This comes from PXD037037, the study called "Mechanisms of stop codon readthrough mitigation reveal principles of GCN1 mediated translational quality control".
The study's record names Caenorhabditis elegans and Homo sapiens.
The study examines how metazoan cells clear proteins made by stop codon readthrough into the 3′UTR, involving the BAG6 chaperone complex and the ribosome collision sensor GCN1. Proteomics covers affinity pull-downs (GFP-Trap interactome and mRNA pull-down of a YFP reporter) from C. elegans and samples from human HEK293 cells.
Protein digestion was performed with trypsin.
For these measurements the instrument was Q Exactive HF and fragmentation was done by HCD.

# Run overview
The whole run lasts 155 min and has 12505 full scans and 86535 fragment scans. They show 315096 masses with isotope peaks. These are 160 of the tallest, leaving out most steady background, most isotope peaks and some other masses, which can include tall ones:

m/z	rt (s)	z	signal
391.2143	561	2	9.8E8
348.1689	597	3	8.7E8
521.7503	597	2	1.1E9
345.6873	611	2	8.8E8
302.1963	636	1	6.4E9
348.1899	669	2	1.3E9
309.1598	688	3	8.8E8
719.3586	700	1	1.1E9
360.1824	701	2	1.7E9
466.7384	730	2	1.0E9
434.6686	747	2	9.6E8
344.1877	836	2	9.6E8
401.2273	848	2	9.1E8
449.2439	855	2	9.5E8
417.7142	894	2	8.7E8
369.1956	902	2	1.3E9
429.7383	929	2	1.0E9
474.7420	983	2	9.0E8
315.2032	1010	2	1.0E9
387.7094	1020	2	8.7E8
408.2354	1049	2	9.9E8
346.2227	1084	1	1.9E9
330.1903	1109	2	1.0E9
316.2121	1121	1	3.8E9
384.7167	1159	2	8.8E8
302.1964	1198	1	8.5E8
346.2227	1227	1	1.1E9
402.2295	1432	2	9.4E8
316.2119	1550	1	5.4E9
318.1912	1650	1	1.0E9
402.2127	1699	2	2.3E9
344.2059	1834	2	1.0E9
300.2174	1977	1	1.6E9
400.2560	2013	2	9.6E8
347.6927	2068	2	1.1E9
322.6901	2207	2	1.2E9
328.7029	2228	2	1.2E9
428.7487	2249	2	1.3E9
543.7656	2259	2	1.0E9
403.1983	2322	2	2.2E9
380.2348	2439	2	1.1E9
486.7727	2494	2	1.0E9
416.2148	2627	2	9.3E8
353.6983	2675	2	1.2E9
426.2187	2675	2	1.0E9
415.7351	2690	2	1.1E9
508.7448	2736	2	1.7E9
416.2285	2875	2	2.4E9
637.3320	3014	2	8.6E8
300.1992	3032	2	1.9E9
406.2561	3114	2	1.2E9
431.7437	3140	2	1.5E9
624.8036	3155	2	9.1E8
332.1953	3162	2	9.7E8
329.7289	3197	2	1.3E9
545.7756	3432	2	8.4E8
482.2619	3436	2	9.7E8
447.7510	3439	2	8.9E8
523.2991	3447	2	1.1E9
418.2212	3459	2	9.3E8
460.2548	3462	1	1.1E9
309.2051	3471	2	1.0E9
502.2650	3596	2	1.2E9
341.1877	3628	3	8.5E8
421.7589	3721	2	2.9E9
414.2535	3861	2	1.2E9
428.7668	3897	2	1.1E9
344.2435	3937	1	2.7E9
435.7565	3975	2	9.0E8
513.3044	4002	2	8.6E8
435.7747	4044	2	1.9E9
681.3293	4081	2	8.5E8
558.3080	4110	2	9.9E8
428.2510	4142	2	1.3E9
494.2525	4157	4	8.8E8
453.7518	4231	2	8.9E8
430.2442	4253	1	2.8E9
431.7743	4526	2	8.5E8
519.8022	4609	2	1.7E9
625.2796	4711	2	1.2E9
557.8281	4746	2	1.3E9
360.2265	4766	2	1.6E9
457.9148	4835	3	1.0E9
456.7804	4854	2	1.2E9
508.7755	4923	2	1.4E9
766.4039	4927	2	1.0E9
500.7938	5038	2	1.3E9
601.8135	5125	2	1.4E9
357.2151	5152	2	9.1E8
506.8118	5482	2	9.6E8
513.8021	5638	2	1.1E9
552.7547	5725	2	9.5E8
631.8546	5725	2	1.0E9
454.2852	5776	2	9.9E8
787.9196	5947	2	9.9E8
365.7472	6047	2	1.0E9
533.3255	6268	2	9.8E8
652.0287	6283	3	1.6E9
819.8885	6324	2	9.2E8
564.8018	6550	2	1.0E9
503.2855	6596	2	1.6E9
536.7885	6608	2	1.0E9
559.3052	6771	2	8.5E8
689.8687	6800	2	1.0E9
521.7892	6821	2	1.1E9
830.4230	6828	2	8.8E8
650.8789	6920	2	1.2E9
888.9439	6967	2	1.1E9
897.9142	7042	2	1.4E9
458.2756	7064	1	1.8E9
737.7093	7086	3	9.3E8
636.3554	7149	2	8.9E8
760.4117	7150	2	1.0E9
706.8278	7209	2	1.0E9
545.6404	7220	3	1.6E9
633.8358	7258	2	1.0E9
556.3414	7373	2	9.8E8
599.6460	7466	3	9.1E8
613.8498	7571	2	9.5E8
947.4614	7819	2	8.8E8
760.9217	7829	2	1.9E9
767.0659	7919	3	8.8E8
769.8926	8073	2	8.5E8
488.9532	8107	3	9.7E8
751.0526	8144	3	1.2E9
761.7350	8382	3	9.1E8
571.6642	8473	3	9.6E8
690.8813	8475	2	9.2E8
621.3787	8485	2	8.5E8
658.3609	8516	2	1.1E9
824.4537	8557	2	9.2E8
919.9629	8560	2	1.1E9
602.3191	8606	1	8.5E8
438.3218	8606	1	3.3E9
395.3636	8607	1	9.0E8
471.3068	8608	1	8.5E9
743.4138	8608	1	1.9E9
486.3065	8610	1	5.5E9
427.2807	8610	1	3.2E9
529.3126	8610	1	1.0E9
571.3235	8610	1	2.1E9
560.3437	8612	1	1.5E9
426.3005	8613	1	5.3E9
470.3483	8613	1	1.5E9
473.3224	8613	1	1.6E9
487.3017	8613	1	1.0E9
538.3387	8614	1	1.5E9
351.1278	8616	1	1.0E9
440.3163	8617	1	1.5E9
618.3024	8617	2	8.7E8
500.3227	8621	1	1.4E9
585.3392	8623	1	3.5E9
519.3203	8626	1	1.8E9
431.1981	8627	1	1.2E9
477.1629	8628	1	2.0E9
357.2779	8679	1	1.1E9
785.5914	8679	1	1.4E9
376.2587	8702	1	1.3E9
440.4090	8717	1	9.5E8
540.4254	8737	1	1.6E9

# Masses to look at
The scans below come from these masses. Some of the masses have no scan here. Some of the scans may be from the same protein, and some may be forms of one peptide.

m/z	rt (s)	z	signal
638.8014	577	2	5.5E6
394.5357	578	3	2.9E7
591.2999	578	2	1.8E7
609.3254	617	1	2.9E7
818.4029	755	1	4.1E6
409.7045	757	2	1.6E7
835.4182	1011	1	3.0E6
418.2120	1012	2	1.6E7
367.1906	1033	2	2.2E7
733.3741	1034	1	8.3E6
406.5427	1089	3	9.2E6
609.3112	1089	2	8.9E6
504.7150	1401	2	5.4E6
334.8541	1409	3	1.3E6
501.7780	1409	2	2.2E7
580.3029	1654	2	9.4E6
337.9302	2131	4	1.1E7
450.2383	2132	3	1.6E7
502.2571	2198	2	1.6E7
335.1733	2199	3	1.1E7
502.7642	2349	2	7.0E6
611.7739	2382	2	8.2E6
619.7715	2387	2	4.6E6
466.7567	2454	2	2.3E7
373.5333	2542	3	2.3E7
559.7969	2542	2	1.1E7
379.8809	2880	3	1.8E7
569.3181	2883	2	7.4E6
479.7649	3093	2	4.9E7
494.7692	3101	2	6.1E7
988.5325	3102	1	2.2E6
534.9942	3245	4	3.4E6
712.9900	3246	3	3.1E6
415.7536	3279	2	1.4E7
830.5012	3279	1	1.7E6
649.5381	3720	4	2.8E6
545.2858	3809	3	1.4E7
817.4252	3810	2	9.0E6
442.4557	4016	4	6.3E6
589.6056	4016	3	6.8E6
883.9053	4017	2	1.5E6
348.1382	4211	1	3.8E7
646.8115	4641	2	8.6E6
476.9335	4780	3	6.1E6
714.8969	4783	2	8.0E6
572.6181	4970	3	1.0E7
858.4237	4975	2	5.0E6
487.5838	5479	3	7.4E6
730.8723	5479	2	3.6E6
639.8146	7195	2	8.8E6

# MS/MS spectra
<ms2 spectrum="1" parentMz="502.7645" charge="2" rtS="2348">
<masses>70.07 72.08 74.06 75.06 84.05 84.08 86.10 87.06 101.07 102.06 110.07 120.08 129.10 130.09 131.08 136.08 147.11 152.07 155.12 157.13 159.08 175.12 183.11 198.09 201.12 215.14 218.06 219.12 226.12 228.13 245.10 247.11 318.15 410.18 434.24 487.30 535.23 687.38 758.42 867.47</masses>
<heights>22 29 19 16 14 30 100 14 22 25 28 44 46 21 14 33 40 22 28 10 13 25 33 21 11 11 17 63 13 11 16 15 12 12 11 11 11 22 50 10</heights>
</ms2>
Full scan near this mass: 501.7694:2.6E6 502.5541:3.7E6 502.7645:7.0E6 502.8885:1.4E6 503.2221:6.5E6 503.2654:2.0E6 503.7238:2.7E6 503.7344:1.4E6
Suggested sequence: M(+15.99)VAAELQAR [99%]
From: Rootletin-like coiled-coil domain-containing protein (lfi-1, A0A5E4LWV7)
Peak assignments:
- immonium V, 72.08
- immonium E-18, 84.05
- immonium L/I, 86.10
- immonium Q, 101.07
- immonium E, 102.06
- y1, 175.12
- b2-64, 183.11
- a2, 219.12
- b2, 247.11
- b3, 318.15
- y4, 487.30
- y6, 687.38
- y7, 758.42

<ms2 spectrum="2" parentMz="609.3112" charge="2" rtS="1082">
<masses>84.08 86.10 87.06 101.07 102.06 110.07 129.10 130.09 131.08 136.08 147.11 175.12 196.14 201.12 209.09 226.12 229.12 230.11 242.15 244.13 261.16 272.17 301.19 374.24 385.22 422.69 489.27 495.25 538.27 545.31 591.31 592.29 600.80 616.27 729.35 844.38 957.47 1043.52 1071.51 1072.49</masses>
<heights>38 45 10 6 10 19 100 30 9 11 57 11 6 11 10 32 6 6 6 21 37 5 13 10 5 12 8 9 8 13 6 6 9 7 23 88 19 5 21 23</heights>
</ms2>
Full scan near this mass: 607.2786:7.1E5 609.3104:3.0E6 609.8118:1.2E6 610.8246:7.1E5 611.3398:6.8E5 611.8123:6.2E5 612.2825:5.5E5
Suggested sequence: LDRTQDDLNK [99%]
From: Rootletin-like coiled-coil domain-containing protein (lfi-1, A0A5E4LWV7)
Peak assignments:
- immonium K-17, 84.08
- immonium L/I, 86.10
- immonium N, 87.06
- immonium Q, 101.07
- y1-18, 129.10
- y1-17, 130.09
- y1, 147.11
- a2, 201.12
- b2, 229.12
- TQ internal, 230.11
- y2-17, 244.13
- y2, 261.16
- y3, 374.24
- b3, 385.22
- b7(2+), 422.69
- y4, 489.27
- y8(2+), 495.25
- precursor-17(2+), 600.80
- b6, 729.35
- b7, 844.38
- b8, 957.47
- a9, 1043.52
- b9, 1071.51

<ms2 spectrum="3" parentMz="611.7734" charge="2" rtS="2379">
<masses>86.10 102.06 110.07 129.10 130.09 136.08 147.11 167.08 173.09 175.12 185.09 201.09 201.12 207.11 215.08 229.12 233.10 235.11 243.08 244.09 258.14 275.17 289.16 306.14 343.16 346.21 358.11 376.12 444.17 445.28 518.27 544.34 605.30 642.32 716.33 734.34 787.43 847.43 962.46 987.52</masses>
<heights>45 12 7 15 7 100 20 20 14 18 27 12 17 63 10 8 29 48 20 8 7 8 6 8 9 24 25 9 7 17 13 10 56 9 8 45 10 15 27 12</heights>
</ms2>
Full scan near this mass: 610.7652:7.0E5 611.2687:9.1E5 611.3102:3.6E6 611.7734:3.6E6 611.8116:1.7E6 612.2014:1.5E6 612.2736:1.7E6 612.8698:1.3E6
Suggested sequence: EMDLESTQNR [99%]
From: Rootletin-like coiled-coil domain-containing protein (lfi-1, A0A5E4LWV7)
Peak assignments:
- immonium L/I, 86.10
- a1, 102.06
- y1, 175.12
- a2, 233.10
- b2-18, 243.08
- y2, 289.16
- b3-18, 358.11
- b3, 376.12
- y4, 518.27
- y5, 605.30
- y6-18, 716.33
- y6, 734.34
- y7, 847.43
- y8, 962.46
Likely co-fragmented peptide: YAAENEVVAQK/2 at m/z 611.31, with y1 147.11, b2 235.11, y2 275.17, b3 306.14, y3 346.21, y4 445.28, y5 544.34, y7 787.43, y9 987.52

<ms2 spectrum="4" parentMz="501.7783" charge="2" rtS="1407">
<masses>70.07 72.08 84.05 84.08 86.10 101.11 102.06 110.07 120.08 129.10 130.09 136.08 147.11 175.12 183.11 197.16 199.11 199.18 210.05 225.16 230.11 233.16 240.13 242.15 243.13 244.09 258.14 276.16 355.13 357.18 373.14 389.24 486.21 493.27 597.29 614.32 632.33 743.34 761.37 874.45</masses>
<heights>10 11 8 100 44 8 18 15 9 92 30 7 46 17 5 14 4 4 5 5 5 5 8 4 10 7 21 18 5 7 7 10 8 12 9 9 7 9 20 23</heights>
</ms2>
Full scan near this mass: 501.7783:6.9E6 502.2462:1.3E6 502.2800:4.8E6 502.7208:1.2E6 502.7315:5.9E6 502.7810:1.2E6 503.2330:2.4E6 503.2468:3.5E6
Suggested sequence: KLENELEK [99%]
From: Rootletin-like coiled-coil domain-containing protein (lfi-1, A0A5E4LWV7)
Peak assignments:
- immonium E-18, 84.05
- immonium K-17, 84.08
- immonium L/I, 86.10
- a1, 101.11
- immonium E, 102.06
- y1-18, 129.10
- y1-17, 130.09
- y1, 147.11
- b2-17, 225.16
- LE internal, 243.13
- EN internal, 244.09
- y2-18, 258.14
- y2, 276.16
- ENE-18 internal, 355.13
- LEN internal, 357.18
- ENE internal, 373.14
- y3, 389.24
- precursor-17(2+), 493.27
- b5-17, 597.29
- b5, 614.32
- y5, 632.33
- y6, 761.37
- y7, 874.45

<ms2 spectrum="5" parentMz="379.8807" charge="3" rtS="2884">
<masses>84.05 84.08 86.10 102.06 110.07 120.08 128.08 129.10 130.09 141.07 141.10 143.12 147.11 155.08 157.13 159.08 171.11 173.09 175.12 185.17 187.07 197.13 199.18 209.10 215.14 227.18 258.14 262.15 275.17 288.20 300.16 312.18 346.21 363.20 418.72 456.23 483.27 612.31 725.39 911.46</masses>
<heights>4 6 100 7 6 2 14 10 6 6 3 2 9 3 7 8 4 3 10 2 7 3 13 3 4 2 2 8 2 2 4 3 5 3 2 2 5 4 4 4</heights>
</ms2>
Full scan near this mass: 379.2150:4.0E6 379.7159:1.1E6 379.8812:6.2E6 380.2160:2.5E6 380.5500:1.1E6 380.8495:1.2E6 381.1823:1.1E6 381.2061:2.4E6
Suggested sequence: ILGELEHAQK [99%]
From: Rootletin-like coiled-coil domain-containing protein (lfi-1, A0A5E4LWV7)
Peak assignments:
- immonium E-18, 84.05
- immonium K-17, 84.08
- immonium L/I, 86.10
- immonium E, 102.06
- immonium H, 110.07
- y1-18, 129.10
- y1-17, 130.09
- LG-28 internal, 143.12
- y1, 147.11
- GE-28 internal, 159.08
- LG internal, 171.11
- GE internal, 187.07
- a2, 199.18
- HA internal, 209.10
- b2, 227.18
- y2-17, 258.14
- y2, 275.17
- LGE internal, 300.16
- y3, 346.21
- y6(2+), 363.20
- y7-18(2+), 418.72
- y8(2+), 456.23
- y4, 483.27
- y5, 612.31
- y6, 725.39
- y8, 911.46

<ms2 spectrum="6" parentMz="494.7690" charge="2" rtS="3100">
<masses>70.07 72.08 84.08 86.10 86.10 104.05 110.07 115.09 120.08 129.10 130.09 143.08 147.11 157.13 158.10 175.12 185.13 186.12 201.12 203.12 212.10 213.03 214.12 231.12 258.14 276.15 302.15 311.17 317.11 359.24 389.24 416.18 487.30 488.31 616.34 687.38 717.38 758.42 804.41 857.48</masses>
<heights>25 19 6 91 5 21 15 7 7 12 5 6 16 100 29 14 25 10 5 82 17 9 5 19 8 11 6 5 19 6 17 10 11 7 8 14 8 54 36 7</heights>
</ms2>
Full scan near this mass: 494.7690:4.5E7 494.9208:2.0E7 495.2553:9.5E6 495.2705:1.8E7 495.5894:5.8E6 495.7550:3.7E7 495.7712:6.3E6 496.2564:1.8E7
Against scan 1, the neutral mass is about 15.99 Da lighter. Recurring here: that scan's y1, y4, y6 and y7. Shifted by that mass: that scan's b2 to 231.12, b3 to 302.15.
Suggested sequence: MVAAELQAR [98%]
From: Rootletin-like coiled-coil domain-containing protein (lfi-1, A0A5E4LWV7)
Peak assignments:
- immonium V, 72.08
- immonium L/I, 86.10
- immonium M, 104.05
- AA-28 internal, 115.09
- AA internal, 143.08
- y1, 175.12
- a2, 203.12
- b2, 231.12
- b3, 302.15
- y4, 487.30
- y5, 616.34
- y6, 687.38
- y7, 758.42
- y8, 857.48

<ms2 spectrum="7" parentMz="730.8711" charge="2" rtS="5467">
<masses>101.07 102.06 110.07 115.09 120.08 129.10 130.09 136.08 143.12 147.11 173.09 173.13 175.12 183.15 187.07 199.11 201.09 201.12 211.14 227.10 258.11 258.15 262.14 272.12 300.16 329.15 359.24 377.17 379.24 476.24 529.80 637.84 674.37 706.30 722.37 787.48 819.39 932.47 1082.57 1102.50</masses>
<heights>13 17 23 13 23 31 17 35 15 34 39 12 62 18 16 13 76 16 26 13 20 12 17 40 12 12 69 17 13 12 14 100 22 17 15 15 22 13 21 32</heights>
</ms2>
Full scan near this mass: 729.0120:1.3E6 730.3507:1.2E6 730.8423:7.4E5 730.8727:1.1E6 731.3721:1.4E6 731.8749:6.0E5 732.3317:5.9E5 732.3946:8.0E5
Suggested sequence: ADSERDILSDALR [99%]
From: Rootletin-like coiled-coil domain-containing protein (lfi-1, A0A5E4LWV7)
Peak assignments:
- immonium E, 102.06
- y1, 175.12
- b2, 187.07
- DAL internal, 300.16
- y3, 359.24
- y9(2+), 529.80
- y11(2+), 637.84
- b10, 1102.50

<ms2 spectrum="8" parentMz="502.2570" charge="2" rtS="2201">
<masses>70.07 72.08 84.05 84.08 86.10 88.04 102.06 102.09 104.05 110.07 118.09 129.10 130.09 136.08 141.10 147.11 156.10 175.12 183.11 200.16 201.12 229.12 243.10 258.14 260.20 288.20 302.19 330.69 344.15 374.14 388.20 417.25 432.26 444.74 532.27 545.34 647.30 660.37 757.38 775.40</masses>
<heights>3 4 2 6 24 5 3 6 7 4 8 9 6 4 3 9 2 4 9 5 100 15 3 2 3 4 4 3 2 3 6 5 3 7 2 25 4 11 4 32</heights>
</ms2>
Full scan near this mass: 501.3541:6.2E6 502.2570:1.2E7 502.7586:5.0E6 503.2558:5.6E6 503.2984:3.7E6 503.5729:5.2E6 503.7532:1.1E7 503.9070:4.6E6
Suggested sequence: DLDDLREK [99%]
From: Rootletin-like coiled-coil domain-containing protein (lfi-1, A0A5E4LWV7)
Peak assignments:
- immonium E-18, 84.05
- immonium K-17, 84.08
- immonium L/I, 86.10
- a1, 88.04
- immonium E, 102.06
- y1-18, 129.10
- y1-17, 130.09
- y1, 147.11
- a2, 201.12
- b2, 229.12
- y2-18, 258.14
- y5(2+), 330.69
- b3, 344.15
- y6(2+), 388.20
- y3, 432.26
- y7(2+), 444.74
- y4, 545.34
- y5, 660.37
- y6-18, 757.38
- y6, 775.40

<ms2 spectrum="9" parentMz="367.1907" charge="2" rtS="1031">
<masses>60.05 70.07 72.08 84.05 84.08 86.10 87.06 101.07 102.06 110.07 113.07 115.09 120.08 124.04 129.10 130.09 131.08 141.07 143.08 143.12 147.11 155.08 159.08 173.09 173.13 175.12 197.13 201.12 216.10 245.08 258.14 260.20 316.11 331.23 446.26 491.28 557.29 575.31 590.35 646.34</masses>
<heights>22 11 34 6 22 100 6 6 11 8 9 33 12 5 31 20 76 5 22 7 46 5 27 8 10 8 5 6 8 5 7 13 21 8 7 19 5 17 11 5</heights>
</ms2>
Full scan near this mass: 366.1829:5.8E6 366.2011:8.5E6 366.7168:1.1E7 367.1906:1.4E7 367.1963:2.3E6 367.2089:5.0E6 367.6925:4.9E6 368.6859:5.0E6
Suggested sequence: SAEDALK [99%]
From: Rootletin-like coiled-coil domain-containing protein (lfi-1, A0A5E4LWV7)
Peak assignments:
- a1, 60.05
- immonium E-18, 84.05
- immonium K-17, 84.08
- immonium L/I, 86.10
- immonium E, 102.06
- y1-18, 129.10
- y1-17, 130.09
- a2, 131.08
- b2-18, 141.07
- y1, 147.11
- b2, 159.08
- ED internal, 245.08
- y2, 260.20
- AED internal, 316.11
- y3, 331.23
- y4, 446.26
- y5-18, 557.29
- y5, 575.31
- y6, 646.34

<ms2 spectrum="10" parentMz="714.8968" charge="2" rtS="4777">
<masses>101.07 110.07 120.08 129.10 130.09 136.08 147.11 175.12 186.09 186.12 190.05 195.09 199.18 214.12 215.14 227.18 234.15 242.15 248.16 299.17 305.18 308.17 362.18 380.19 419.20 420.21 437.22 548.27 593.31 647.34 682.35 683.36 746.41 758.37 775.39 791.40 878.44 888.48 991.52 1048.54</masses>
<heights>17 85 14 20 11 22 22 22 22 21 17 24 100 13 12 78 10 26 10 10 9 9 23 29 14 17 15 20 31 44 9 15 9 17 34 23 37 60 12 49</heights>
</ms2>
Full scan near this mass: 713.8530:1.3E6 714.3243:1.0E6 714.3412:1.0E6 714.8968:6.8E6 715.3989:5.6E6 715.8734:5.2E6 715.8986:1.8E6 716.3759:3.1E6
Suggested sequence: ITAHFIAAGGEITK [90%]
From: Activin_recp domain-containing protein (CELE_K12B6.9, Q6A597)
Peak assignments:
- immonium H, 110.07
- immonium F, 120.08
- y1-18, 129.10
- y1-17, 130.09
- y1, 147.11
- b2, 215.14
- y2, 248.16
- y8, 746.41

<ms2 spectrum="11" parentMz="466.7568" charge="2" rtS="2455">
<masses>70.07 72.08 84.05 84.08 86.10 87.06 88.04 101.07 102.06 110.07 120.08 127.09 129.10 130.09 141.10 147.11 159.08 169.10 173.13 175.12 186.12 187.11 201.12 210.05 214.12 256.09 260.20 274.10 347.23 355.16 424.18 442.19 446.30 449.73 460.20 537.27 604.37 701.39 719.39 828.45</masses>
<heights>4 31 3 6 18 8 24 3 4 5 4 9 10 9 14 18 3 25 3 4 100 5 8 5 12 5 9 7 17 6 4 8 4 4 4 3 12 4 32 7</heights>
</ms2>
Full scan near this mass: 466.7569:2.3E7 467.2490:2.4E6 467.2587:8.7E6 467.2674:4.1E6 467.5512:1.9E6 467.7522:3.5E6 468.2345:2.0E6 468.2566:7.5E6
Suggested sequence: NVDGTVSIK [99%]
From: Rootletin-like coiled-coil domain-containing protein (lfi-1, A0A5E4LWV7)
Peak assignments:
- immonium V, 72.08
- immonium K-17, 84.08
- immonium L/I, 86.10
- a1, 87.06
- immonium D, 88.04
- y1-18, 129.10
- y1-17, 130.09
- y1, 147.11
- GT internal, 159.08
- VS-18 internal, 169.10
- TV-28 internal, 173.13
- a2, 186.12
- VS internal, 187.11
- TV internal, 201.12
- b2, 214.12
- DGT-18 internal, 256.09
- y2, 260.20
- DGT internal, 274.10
- y3, 347.23
- y4, 446.30
- y6, 604.37
- y7-18, 701.39
- y7, 719.39

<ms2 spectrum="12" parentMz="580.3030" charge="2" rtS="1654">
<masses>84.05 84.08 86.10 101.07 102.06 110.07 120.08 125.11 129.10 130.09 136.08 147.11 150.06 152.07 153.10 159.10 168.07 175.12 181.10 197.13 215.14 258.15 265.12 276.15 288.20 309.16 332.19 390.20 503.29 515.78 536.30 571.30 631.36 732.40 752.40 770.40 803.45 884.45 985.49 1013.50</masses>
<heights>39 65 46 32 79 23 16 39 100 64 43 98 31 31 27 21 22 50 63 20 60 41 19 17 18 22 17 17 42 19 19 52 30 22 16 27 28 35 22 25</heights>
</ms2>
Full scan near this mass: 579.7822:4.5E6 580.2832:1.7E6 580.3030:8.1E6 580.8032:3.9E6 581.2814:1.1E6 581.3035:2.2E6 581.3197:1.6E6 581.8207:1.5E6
Suggested sequence: ELERLENEK [99%]
From: Rootletin-like coiled-coil domain-containing protein (lfi-1, A0A5E4LWV7)
Peak assignments:
- immonium E-18, 84.05
- immonium K-17, 84.08
- immonium L/I, 86.10
- a1, 102.06
- y1-18, 129.10
- y1-17, 130.09
- y1, 147.11
- a2, 215.14
- y2-18, 258.15
- y2, 276.15
- y3, 390.20
- y8(2+), 515.78
- precursor-18(2+), 571.30
- b6-18, 752.40
- b6, 770.40
- b7, 884.45
- a8, 985.49
- b8, 1013.50

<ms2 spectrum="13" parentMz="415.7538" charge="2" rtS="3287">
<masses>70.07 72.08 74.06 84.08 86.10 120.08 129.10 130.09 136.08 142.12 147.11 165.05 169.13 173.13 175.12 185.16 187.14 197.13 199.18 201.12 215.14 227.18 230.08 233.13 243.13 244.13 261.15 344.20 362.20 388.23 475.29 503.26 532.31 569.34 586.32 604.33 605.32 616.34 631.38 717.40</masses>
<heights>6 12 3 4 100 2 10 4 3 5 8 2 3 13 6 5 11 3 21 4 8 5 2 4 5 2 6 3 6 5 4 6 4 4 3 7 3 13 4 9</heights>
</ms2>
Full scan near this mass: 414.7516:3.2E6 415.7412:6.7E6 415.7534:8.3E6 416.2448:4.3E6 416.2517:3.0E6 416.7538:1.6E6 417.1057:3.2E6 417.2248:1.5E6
Suggested sequence: ILELTNK [95%]
From: Rootletin-like coiled-coil domain-containing protein (lfi-1, A0A5E4LWV7)
Peak assignments:
- immonium T, 74.06
- immonium K-17, 84.08
- immonium L/I, 86.10
- y1-18, 129.10
- y1-17, 130.09
- y1, 147.11
- LT-28 internal, 187.14
- LT-18 internal, 197.13
- a2, 199.18
- LT internal, 215.14
- b2, 227.18
- LE internal, 243.13
- y2-17, 244.13
- y2, 261.15
- y3, 362.20
- y4, 475.29
- y5-18, 586.32
- y5, 604.33

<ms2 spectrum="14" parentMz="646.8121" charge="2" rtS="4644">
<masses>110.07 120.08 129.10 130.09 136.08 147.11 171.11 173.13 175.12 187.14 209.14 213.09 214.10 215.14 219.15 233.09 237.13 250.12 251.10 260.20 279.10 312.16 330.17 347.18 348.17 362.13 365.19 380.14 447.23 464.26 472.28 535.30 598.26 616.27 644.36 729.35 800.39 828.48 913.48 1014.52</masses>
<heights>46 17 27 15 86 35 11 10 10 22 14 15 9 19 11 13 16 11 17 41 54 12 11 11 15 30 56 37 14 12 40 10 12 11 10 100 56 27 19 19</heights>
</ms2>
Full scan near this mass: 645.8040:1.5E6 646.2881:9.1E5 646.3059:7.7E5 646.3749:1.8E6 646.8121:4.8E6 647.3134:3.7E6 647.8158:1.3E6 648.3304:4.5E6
Suggested sequence: YDTLAPNRDDL [80%]
From: Rootletin-like coiled-coil domain-containing protein (lfi-1, A0A5E4LWV7), if the peptide is right
Peak assignments:
- immonium Y, 136.08
- TL-28 internal, 187.14
- TL internal, 215.14
- a2, 251.10
- b2, 279.10
- DTL-18 internal, 312.16
- DTL internal, 330.17
- b3-18, 362.13
- b3, 380.14
- PNRDD internal, 598.26
- y6, 729.35
- y7, 800.39
- y8, 913.48
- y9, 1014.52
Likely co-fragmented peptide: LNHVAIATPDLK/2 at m/z 646.37, with y1 147.11, y2 260.20, b3 365.19, b4 464.26, y4 472.28, b5 535.30, y6 644.36, y8 828.48

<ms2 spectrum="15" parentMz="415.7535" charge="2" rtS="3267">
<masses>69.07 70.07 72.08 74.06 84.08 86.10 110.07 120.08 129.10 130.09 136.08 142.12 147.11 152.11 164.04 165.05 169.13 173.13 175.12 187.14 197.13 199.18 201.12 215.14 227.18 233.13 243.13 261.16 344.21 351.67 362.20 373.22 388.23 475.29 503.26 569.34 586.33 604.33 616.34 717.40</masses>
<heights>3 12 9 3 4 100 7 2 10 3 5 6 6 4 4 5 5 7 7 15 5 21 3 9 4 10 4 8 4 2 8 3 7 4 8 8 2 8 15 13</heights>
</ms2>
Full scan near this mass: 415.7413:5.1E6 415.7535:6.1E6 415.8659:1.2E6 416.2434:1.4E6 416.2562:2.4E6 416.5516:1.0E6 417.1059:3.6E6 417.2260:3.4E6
The same precursor as scan 13 and at about the same time. The peaks in common include that scan's b2, y1, y2, y3, y4 and y5.
Suggested sequence: ILELTNK [95%]
From: Rootletin-like coiled-coil domain-containing protein (lfi-1, A0A5E4LWV7)
Peak assignments:
- immonium T, 74.06
- immonium K-17, 84.08
- immonium L/I, 86.10
- y1-18, 129.10
- y1-17, 130.09
- y1, 147.11
- LT-28 internal, 187.14
- LT-18 internal, 197.13
- a2, 199.18
- LT internal, 215.14
- b2, 227.18
- LE internal, 243.13
- y2, 261.16
- y3, 362.20
- y4, 475.29
- y5, 604.33

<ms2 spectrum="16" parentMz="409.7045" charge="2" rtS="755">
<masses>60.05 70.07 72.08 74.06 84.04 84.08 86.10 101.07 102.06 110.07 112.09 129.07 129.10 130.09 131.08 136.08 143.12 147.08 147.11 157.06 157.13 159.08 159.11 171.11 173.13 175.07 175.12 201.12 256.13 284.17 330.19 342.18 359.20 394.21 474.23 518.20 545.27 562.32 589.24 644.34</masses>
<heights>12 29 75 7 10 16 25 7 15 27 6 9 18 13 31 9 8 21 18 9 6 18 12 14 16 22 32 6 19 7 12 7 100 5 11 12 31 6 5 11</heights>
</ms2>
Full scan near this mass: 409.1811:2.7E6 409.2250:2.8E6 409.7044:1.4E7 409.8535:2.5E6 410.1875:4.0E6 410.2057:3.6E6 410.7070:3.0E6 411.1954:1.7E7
Suggested sequence: SSVADPSR [90%]
From: Rootletin-like coiled-coil domain-containing protein (lfi-1, A0A5E4LWV7)
Peak assignments:
- a1, 60.05
- immonium P, 70.07
- immonium V, 72.08
- immonium R-17, 112.09
- VA-28 internal, 143.12
- a2, 147.08
- b2-18, 157.06
- VA internal, 171.11
- b2, 175.07
- y1, 175.12
- b3-18, 256.13
- y3-17, 342.18
- y3, 359.20
- y4, 474.23
- y5, 545.27
- y6, 644.34

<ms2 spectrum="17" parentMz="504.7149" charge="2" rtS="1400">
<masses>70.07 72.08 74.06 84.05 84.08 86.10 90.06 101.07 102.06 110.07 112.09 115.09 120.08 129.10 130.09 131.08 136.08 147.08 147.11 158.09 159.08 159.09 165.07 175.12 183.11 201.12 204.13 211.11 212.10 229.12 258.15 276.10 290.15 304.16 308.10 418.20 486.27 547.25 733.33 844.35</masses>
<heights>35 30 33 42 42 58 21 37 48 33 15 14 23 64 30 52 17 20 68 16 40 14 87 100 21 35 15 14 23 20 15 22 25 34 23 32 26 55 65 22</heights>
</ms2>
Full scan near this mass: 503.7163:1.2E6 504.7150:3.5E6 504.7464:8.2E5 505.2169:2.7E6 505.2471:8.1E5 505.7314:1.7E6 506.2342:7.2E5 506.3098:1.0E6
Suggested sequence: M(+15.99)QWENER [99%]
From: Rootletin-like coiled-coil domain-containing protein (lfi-1, A0A5E4LWV7)
Peak assignments:
- immonium E-18, 84.05
- immonium Q, 101.07
- immonium E, 102.06
- immonium R-17, 112.09
- y1-17, 158.09
- immonium W, 159.09
- y1, 175.12
- b2-64, 212.10
- b2, 276.10
- y2, 304.16
- y3, 418.20
- y4, 547.25
- y5, 733.33
- y6-17, 844.35

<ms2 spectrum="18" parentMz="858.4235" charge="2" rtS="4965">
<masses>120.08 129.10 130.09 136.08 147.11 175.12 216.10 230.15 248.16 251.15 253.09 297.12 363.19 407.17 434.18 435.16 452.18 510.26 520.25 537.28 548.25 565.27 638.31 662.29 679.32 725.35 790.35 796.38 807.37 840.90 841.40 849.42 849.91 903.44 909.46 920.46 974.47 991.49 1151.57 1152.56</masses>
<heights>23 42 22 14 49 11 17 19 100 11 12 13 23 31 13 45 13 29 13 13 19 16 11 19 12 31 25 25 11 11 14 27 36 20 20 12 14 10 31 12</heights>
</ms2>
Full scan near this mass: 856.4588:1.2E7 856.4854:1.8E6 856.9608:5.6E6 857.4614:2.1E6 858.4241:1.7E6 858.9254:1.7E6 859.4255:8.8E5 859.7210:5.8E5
Suggested sequence: QADHLNQLASQFDTK [99%]
From: Rootletin-like coiled-coil domain-containing protein (lfi-1, A0A5E4LWV7)
Peak assignments:
- immonium F, 120.08
- y1-18, 129.10
- y1-17, 130.09
- y1, 147.11
- SQ internal, 216.10
- y2-18, 230.15
- y2, 248.16
- HL internal, 251.15
- DH internal, 253.09
- b3-18, 297.12
- y3, 363.19
- b4-18, 434.18
- b4-17, 435.16
- b4, 452.18
- y4, 510.26
- a5, 537.28
- b5-17, 548.25
- b5, 565.27
- y5, 638.31
- b6-17, 662.29
- b6, 679.32
- y6, 725.35
- b7-17, 790.35
- y7, 796.38
- b7, 807.37
- precursor-18(2+), 849.42
- precursor-17(2+), 849.91
- b8-17, 903.44
- y8, 909.46
- b8, 920.46
- b9-17, 974.47
- b9, 991.49
- y10, 1151.57

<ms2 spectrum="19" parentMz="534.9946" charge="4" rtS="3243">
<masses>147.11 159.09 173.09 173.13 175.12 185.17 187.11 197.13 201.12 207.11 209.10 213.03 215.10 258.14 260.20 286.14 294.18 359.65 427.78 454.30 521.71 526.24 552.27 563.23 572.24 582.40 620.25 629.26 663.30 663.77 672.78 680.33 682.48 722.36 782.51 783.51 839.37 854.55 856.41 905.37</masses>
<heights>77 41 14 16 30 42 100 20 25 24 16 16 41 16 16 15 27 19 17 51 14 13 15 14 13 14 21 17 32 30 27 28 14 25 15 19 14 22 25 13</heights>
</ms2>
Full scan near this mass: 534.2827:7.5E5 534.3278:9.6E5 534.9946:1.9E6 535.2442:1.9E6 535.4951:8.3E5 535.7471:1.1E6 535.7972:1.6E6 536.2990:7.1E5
Suggested sequence: LRDEM(+15.99)DEHTNSIQEEFK [99%]
From: Rootletin-like coiled-coil domain-containing protein (lfi-1, A0A5E4LWV7)
Peak assignments:
- y1, 147.11
- y2, 294.18
- b8(2+), 521.71
- y4, 552.27
- b9-18(2+), 563.23
- b9(2+), 572.24
- b10-18(2+), 620.25
- b10(2+), 629.26
- y5-17, 663.30
- b11-18(2+), 663.77
- b11(2+), 672.78
- y5, 680.33
- b7, 905.37
Likely co-fragmented peptide: DVATVKPPLK/2 at m/z 534.33, with b2 215.10, y2 260.20, b3 286.14, y4 454.30, y5 582.40, y7 782.51

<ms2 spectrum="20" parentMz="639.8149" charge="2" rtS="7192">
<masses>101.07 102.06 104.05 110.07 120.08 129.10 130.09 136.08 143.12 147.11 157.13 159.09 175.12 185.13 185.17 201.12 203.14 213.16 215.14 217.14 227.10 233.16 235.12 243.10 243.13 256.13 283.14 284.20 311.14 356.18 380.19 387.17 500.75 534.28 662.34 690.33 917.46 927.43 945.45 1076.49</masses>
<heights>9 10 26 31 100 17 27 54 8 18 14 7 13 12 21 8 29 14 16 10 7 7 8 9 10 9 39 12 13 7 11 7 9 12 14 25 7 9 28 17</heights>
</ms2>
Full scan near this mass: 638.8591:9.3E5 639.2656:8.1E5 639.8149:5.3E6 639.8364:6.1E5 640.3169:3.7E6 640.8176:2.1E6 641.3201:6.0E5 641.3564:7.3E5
Suggested sequence: FYLEHPSAMLA [70%]
From: Lipoamide acyltransferase component of branched-chain alpha-keto acid dehydrogenase complex, mitochondrial (dbt-1, Q23571), if the peptide is right
Peak assignments:
- immonium E, 102.06
- immonium M, 104.05
- immonium H, 110.07
- immonium F, 120.08
- immonium Y, 136.08
- y2-18, 185.13
- y2, 203.14
- LE-28 internal, 215.14
- HP internal, 235.12
- LE internal, 243.13
- PSA internal, 256.13
- a2, 283.14
- b2, 311.14
- LEH internal, 380.19
- PSAM internal, 387.17
- b5, 690.33
- a8, 917.46
- b8-18, 927.43
- b8, 945.45
- b9, 1076.49

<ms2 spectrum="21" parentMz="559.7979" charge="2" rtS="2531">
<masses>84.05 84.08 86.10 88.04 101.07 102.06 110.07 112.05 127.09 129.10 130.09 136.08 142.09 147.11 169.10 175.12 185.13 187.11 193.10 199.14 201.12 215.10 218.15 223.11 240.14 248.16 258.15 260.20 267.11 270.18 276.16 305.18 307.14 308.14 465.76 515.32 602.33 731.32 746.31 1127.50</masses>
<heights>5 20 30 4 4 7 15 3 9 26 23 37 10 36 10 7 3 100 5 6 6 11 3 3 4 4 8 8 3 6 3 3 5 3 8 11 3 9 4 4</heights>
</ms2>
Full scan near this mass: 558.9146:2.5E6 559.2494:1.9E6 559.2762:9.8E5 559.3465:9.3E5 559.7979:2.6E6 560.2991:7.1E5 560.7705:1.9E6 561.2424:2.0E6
Suggested sequence: TSHEYQLLK [99%]
From: Rootletin-like coiled-coil domain-containing protein (lfi-1, A0A5E4LWV7)
Peak assignments:
- immonium E-18, 84.05
- immonium K-17, 84.08
- immonium L/I, 86.10
- immonium Q, 101.07
- immonium E, 102.06
- immonium H, 110.07
- y1-18, 129.10
- y1-17, 130.09
- immonium Y, 136.08
- y1, 147.11
- y2, 260.20
- b3-18, 308.14
- y7(2+), 465.76
- b6, 746.31

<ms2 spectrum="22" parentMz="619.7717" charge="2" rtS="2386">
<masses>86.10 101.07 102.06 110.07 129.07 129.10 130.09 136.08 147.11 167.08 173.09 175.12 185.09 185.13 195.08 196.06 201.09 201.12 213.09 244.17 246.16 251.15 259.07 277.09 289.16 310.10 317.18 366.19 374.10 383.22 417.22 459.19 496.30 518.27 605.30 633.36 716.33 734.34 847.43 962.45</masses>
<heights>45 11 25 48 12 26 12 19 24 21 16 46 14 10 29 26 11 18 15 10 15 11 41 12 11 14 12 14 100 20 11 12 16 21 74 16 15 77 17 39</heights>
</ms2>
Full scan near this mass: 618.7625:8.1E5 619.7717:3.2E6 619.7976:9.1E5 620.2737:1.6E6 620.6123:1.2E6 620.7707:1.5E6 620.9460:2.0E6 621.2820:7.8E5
Against scan 3, the neutral mass is about 16.00 Da heavier. Shared peaks include that scan's y1, y2, y4, y5, y6, y7 and y8.
Suggested sequence: EM(+15.99)DLESTQNR [99%]
From: Rootletin-like coiled-coil domain-containing protein (lfi-1, A0A5E4LWV7)
Peak assignments:
- immonium L/I, 86.10
- immonium Q, 101.07
- a1, 102.06
- y1, 175.12
- b2-64, 213.09
- b2-18, 259.07
- b2, 277.09
- y2, 289.16
- b3-18, 374.10
- y3, 417.22
- y4, 518.27
- y5, 605.30
- y6-18, 716.33
- y6, 734.34
- y7, 847.43
- y8, 962.45

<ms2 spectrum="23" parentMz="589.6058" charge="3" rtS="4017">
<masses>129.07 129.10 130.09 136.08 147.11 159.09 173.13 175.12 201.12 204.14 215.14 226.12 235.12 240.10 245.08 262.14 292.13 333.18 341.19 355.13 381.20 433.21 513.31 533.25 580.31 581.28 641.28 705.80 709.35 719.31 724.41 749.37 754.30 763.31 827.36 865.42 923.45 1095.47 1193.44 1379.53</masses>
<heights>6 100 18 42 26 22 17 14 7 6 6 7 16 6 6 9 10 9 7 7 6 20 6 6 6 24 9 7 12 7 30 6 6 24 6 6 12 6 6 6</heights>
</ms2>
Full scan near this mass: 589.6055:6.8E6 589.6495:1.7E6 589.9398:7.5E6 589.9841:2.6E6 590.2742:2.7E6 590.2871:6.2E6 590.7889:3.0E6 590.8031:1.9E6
Suggested sequence: IKDEWDDFRNDADK [99%]
From: Rootletin-like coiled-coil domain-containing protein (lfi-1, A0A5E4LWV7)
Peak assignments:
- y1-18, 129.10
- y1-17, 130.09
- y1, 147.11
- immonium W, 159.09
- b4-17(2+), 235.12
- y2, 262.14
- y3, 333.18
- y7(2+), 433.21
- DFRN internal, 533.25
- y10(2+), 641.28
- y11(2+), 705.80
- y12-18(2+), 754.30
- y12(2+), 763.31
- y13(2+), 827.36
- y7, 865.42
- y9, 1095.47

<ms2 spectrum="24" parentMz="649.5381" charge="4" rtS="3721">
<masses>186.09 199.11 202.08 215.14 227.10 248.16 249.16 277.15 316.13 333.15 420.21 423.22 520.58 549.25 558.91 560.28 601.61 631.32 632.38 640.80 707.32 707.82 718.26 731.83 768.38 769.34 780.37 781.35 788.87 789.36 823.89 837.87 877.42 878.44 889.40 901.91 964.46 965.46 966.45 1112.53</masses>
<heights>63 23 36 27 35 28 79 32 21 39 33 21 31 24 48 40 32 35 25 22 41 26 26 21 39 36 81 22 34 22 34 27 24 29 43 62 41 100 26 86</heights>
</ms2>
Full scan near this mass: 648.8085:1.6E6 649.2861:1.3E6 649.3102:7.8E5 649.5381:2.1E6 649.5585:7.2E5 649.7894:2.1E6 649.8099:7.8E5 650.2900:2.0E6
Suggested sequence: SNEEGNSVMSPEEEAHVHAHFEK selected as M+1 [90%]
From: CHK kinase-like domain-containing protein (egc-3, O61882)
Peak assignments:
- b2, 202.08
- y3, 423.22
- y13(3+), 520.58
- y4, 560.28
- y5, 631.32
- b7, 718.26
- y12(2+), 731.83
- y6, 768.38
- y13(2+), 780.37
- y14(2+), 823.89
- y15(2+), 889.40

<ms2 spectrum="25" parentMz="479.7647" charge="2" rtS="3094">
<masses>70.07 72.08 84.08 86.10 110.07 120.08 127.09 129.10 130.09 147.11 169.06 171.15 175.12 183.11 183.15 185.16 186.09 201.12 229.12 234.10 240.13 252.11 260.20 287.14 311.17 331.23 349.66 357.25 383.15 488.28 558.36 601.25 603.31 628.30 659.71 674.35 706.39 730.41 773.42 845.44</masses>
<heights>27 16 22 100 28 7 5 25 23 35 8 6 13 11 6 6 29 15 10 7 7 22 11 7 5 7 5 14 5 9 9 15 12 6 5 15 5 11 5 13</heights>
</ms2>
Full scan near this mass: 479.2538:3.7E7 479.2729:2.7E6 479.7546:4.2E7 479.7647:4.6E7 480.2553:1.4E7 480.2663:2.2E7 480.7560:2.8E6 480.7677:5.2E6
Suggested sequence: LDGDVQALK [99%]
From: Rootletin-like coiled-coil domain-containing protein (lfi-1, A0A5E4LWV7)
Peak assignments:
- immonium V, 72.08
- immonium K-17, 84.08
- immonium L/I, 86.10
- y1-18, 129.10
- y1-17, 130.09
- y1, 147.11
- a2, 201.12
- b2, 229.12
- y2, 260.20
- y3, 331.23
- y5, 558.36
- y7, 730.41
- y8, 845.44
Likely co-fragmented peptide: GGHMFAPLK/2 at m/z 479.25, with b3 252.11, y3 357.25, b4 383.15, b6 601.25

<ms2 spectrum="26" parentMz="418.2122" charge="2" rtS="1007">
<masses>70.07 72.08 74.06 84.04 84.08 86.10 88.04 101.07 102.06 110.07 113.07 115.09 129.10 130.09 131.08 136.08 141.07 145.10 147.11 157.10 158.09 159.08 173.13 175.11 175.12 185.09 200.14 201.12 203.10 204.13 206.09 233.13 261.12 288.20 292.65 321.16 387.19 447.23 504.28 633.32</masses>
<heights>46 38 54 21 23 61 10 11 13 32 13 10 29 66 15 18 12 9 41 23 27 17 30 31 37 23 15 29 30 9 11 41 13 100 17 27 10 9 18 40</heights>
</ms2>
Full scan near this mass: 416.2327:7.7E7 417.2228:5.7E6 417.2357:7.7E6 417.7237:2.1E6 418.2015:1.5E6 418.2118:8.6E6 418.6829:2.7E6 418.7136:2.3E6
Suggested sequence: TTETDLR [98%]
From: Rootletin-like coiled-coil domain-containing protein (lfi-1, A0A5E4LWV7)
Peak assignments:
- a1, 74.06
- immonium E-18, 84.04
- immonium L/I, 86.10
- immonium D, 88.04
- immonium E, 102.06
- y1-17, 158.09
- a2, 175.11
- y1, 175.12
- b2-18, 185.09
- b2, 203.10
- y2, 288.20
- y4, 504.28
- y5, 633.32

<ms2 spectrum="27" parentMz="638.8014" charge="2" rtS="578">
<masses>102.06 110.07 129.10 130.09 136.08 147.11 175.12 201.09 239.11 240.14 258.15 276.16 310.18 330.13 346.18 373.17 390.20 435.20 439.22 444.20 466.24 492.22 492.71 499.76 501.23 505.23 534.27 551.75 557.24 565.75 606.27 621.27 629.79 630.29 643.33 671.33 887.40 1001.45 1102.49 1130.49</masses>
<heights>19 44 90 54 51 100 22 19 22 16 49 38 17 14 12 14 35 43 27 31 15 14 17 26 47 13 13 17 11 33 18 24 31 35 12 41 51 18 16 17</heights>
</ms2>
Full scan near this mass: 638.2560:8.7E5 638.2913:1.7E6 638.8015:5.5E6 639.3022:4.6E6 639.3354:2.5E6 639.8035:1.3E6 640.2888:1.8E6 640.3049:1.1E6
Suggested sequence: YDRVHTDNEK [99%]
From: Rootletin-like coiled-coil domain-containing protein (lfi-1, A0A5E4LWV7)
Peak assignments:
- immonium E, 102.06
- immonium H, 110.07
- y1-18, 129.10
- y1-17, 130.09
- immonium Y, 136.08
- y1, 147.11
- HT internal, 239.11
- y2-18, 258.15
- y2, 276.16
- y3-17, 373.17
- y3, 390.20
- b3, 435.20
- b7(2+), 444.20
- b8-18(2+), 492.22
- b8-17(2+), 492.71
- y8(2+), 499.76
- b8(2+), 501.23
- y4, 505.23
- b9-17(2+), 557.24
- b9(2+), 565.75
- y5, 606.27
- precursor-18(2+), 629.79
- precursor-17(2+), 630.29
- a5, 643.33
- b5, 671.33
- b7, 887.40
- b8, 1001.45
- a9, 1102.49
- b9, 1130.49

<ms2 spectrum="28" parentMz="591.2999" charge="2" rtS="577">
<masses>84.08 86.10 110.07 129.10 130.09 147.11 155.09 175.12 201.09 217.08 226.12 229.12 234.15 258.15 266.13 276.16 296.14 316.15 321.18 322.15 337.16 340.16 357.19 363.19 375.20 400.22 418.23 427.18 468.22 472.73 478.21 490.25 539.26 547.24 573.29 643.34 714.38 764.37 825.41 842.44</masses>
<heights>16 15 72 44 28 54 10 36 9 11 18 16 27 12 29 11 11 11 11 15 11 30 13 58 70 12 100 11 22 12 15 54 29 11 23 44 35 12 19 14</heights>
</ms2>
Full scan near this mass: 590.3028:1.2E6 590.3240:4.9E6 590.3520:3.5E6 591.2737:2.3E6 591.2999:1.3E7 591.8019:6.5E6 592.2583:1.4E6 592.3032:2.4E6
Suggested sequence: TTHQAPQPSSK [99%]
From: Lipoamide acyltransferase component of branched-chain alpha-keto acid dehydrogenase complex, mitochondrial (dbt-1, Q23571)
Peak assignments:
- immonium K-17, 84.08
- immonium H, 110.07
- y1-18, 129.10
- y1-17, 130.09
- y1, 147.11
- PQ internal, 226.12
- y2, 234.15
- HQ internal, 266.13
- y3, 321.18
- b3-18, 322.15
- HQA internal, 337.16
- b3, 340.16
- y4-18, 400.22
- y4, 418.23
- b4, 468.22
- y9(2+), 490.25
- b5, 539.26
- y6, 643.34
- y7, 714.38
- b7, 764.37
- y8-17, 825.41
- y8, 842.44

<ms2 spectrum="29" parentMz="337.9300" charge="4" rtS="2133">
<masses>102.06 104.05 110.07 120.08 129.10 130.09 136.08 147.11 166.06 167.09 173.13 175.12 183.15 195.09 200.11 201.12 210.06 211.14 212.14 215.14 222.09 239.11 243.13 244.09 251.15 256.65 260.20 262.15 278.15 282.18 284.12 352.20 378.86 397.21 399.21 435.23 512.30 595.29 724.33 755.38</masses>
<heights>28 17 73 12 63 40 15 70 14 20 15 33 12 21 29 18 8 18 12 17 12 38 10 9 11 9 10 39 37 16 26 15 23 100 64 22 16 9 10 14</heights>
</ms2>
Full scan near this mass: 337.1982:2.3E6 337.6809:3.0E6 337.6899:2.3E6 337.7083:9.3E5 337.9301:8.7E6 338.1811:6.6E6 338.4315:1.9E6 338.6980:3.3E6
Suggested sequence: ITHLENELHSR [99%]
From: Rootletin-like coiled-coil domain-containing protein (lfi-1, A0A5E4LWV7)
Peak assignments:
- immonium E, 102.06
- immonium H, 110.07
- y1, 175.12
- y3(2+), 200.11
- b2, 215.14
- y4(2+), 256.65
- y2, 262.15
- b3, 352.20
- y9(3+), 378.86
- y3, 399.21
- y4, 512.30
- y6, 755.38

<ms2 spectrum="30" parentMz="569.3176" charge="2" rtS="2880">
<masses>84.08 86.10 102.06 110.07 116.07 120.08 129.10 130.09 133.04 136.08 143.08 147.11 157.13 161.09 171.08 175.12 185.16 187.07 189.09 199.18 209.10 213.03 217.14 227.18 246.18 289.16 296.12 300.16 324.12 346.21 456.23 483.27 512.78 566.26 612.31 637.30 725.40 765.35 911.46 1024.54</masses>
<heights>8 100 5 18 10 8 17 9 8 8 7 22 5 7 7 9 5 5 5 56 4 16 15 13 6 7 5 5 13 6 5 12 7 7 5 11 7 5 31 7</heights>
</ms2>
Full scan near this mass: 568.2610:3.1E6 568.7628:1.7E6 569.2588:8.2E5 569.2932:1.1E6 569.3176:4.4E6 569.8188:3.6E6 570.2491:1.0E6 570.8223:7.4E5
Same neutral mass as scan 5, at another charge and at about the same time. Recurring here: that scan's b2, y1, y3, y4, y5, y6, y8 and y8(2+).
Suggested sequence: ILGELEHAQK [99%]
From: Rootletin-like coiled-coil domain-containing protein (lfi-1, A0A5E4LWV7)
Peak assignments:
- immonium K-17, 84.08
- immonium L/I, 86.10
- immonium E, 102.06
- immonium H, 110.07
- y1-18, 129.10
- y1-17, 130.09
- y1, 147.11
- GE internal, 187.07
- a2, 199.18
- HA internal, 209.10
- b2, 227.18
- LGE internal, 300.16
- y3, 346.21
- y8(2+), 456.23
- y4, 483.27
- y9(2+), 512.78
- y5, 612.31
- y6, 725.40
- y8, 911.46
- y9, 1024.54

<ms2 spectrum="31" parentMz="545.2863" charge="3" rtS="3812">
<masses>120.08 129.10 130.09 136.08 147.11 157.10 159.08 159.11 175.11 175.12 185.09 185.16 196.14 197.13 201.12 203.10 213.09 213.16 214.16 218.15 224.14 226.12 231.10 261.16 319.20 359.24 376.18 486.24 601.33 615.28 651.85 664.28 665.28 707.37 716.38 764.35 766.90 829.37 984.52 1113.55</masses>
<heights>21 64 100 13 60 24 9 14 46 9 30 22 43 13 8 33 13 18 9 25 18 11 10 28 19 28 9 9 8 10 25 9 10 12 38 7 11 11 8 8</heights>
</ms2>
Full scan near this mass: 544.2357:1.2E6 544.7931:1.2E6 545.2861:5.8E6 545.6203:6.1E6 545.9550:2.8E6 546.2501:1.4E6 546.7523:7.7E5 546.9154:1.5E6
Suggested sequence: TTETDLRQQLETAK [99%]
From: Rootletin-like coiled-coil domain-containing protein (lfi-1, A0A5E4LWV7)
Peak assignments:
- y1-18, 129.10
- y1-17, 130.09
- y1, 147.11
- a2, 175.11
- b2-18, 185.09
- y2-17, 201.12
- b2, 203.10
- TE-18 internal, 213.09
- y2, 218.15
- TE internal, 231.10
- y3, 319.20
- y10(2+), 601.33
- y11(2+), 651.85
- y12-18(2+), 707.37
- y12(2+), 716.38
- y13(2+), 766.90

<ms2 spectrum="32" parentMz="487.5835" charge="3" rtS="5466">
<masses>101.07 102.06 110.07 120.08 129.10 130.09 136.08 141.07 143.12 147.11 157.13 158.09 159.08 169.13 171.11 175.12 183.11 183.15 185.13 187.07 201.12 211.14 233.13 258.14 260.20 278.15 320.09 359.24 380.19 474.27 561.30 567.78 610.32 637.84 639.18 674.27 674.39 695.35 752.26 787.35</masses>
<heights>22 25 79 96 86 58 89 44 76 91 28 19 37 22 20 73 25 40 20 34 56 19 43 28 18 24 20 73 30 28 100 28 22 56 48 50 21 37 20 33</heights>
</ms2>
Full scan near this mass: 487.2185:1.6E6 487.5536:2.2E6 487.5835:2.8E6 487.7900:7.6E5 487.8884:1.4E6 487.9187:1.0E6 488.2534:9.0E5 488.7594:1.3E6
Same neutral mass as scan 7, at another charge and at about the same time. Shared peaks include that scan's b2, y1, y3 and y11(2+).
Suggested sequence: ADSERDILSDALR [99%]
From: Rootletin-like coiled-coil domain-containing protein (lfi-1, A0A5E4LWV7)
Peak assignments:
- immonium E, 102.06
- y1-17, 158.09
- a2, 159.08
- y1, 175.12
- b2, 187.07
- y3, 359.24
- y4, 474.27
- y5, 561.30
- y11(2+), 637.84
- b6, 674.27
- y6, 674.39
- y12(2+), 695.35
- b7, 787.35

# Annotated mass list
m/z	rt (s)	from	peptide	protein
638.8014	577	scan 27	YDRVHTDNEK	lfi-1
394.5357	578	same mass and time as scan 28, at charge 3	TTHQAPQPSSK	dbt-1
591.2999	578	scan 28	TTHQAPQPSSK	dbt-1
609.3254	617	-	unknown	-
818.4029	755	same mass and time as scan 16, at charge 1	SSVADPSR	lfi-1
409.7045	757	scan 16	SSVADPSR	lfi-1
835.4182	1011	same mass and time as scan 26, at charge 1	TTETDLR	lfi-1
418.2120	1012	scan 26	TTETDLR	lfi-1
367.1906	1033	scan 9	SAEDALK	lfi-1
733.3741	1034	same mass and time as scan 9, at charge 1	SAEDALK	lfi-1
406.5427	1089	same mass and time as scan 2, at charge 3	LDRTQDDLNK	lfi-1
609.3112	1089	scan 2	LDRTQDDLNK	lfi-1
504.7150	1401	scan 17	M(+15.99)QWENER	lfi-1
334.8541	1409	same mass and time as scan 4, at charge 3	KLENELEK	lfi-1
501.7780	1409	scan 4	KLENELEK	lfi-1
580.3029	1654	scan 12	ELERLENEK	lfi-1
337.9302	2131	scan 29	ITHLENELHSR	lfi-1
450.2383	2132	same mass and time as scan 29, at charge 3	ITHLENELHSR	lfi-1
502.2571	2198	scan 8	DLDDLREK	lfi-1
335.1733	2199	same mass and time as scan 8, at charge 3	DLDDLREK	lfi-1
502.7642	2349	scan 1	M(+15.99)VAAELQAR	lfi-1
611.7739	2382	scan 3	EMDLESTQNR	lfi-1
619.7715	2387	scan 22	EM(+15.99)DLESTQNR	lfi-1
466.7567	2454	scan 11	NVDGTVSIK	lfi-1
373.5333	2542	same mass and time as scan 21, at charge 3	TSHEYQLLK	lfi-1
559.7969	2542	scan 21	TSHEYQLLK	lfi-1
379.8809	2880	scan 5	ILGELEHAQK	lfi-1
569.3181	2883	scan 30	ILGELEHAQK	lfi-1
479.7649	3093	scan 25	LDGDVQALK	lfi-1
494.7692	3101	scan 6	MVAAELQAR	lfi-1
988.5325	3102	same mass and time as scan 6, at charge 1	MVAAELQAR	lfi-1
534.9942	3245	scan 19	LRDEM(+15.99)DEHTNSIQEEFK	lfi-1
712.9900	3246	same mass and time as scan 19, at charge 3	LRDEM(+15.99)DEHTNSIQEEFK	lfi-1
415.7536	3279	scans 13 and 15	ILELTNK	lfi-1
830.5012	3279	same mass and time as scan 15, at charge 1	ILELTNK	lfi-1
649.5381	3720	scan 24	SNEEGNSVMSPEEEAHVHAHFEK selected as M+1	egc-3
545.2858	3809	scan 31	TTETDLRQQLETAK	lfi-1
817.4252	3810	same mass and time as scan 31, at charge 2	TTETDLRQQLETAK	lfi-1
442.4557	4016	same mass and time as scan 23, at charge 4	IKDEWDDFRNDADK	lfi-1
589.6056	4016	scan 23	IKDEWDDFRNDADK	lfi-1
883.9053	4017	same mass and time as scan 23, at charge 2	IKDEWDDFRNDADK	lfi-1
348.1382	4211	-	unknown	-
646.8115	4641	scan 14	YDTLAPNRDDL (uncertain)	lfi-1, if the peptide is right
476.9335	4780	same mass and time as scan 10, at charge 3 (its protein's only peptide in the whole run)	ITAHFIAAGGEITK	Activin_recp domain-containing protein (Q6A597) (rests on one peptide)
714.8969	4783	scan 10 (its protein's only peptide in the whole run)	ITAHFIAAGGEITK	Activin_recp domain-containing protein (Q6A597) (rests on one peptide)
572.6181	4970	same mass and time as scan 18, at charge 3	QADHLNQLASQFDTK	lfi-1
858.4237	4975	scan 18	QADHLNQLASQFDTK	lfi-1
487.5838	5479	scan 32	ADSERDILSDALR	lfi-1
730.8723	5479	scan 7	ADSERDILSDALR	lfi-1
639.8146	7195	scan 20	FYLEHPSAMLA (uncertain)	dbt-1, if the peptide is right

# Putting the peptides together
- Scans 1, 2, 3, 4, 5, 6, 7, 8, 9, 11, 12, 13, 15, 16, 17, 18, 19, 21, 22, 23, 25, 26, 27, 29, 30, 31 and 32: 22 peptides of Rootletin-like coiled-coil domain-containing protein (lfi-1, A0A5E4LWV7). These scans cover residues 189-198, 345-351, 581-589, 723-739, 804-831, 924-934, 962-970, 975-982, 1069-1076, 1167-1175, 1295-1308, 1384-1393, 1445-1451, 1477-1491, 1597-1609, 1835-1843, 1967-1975, 2053-2066 and 2171-2177 of its 2401 residues. Scan 14 may belong here too.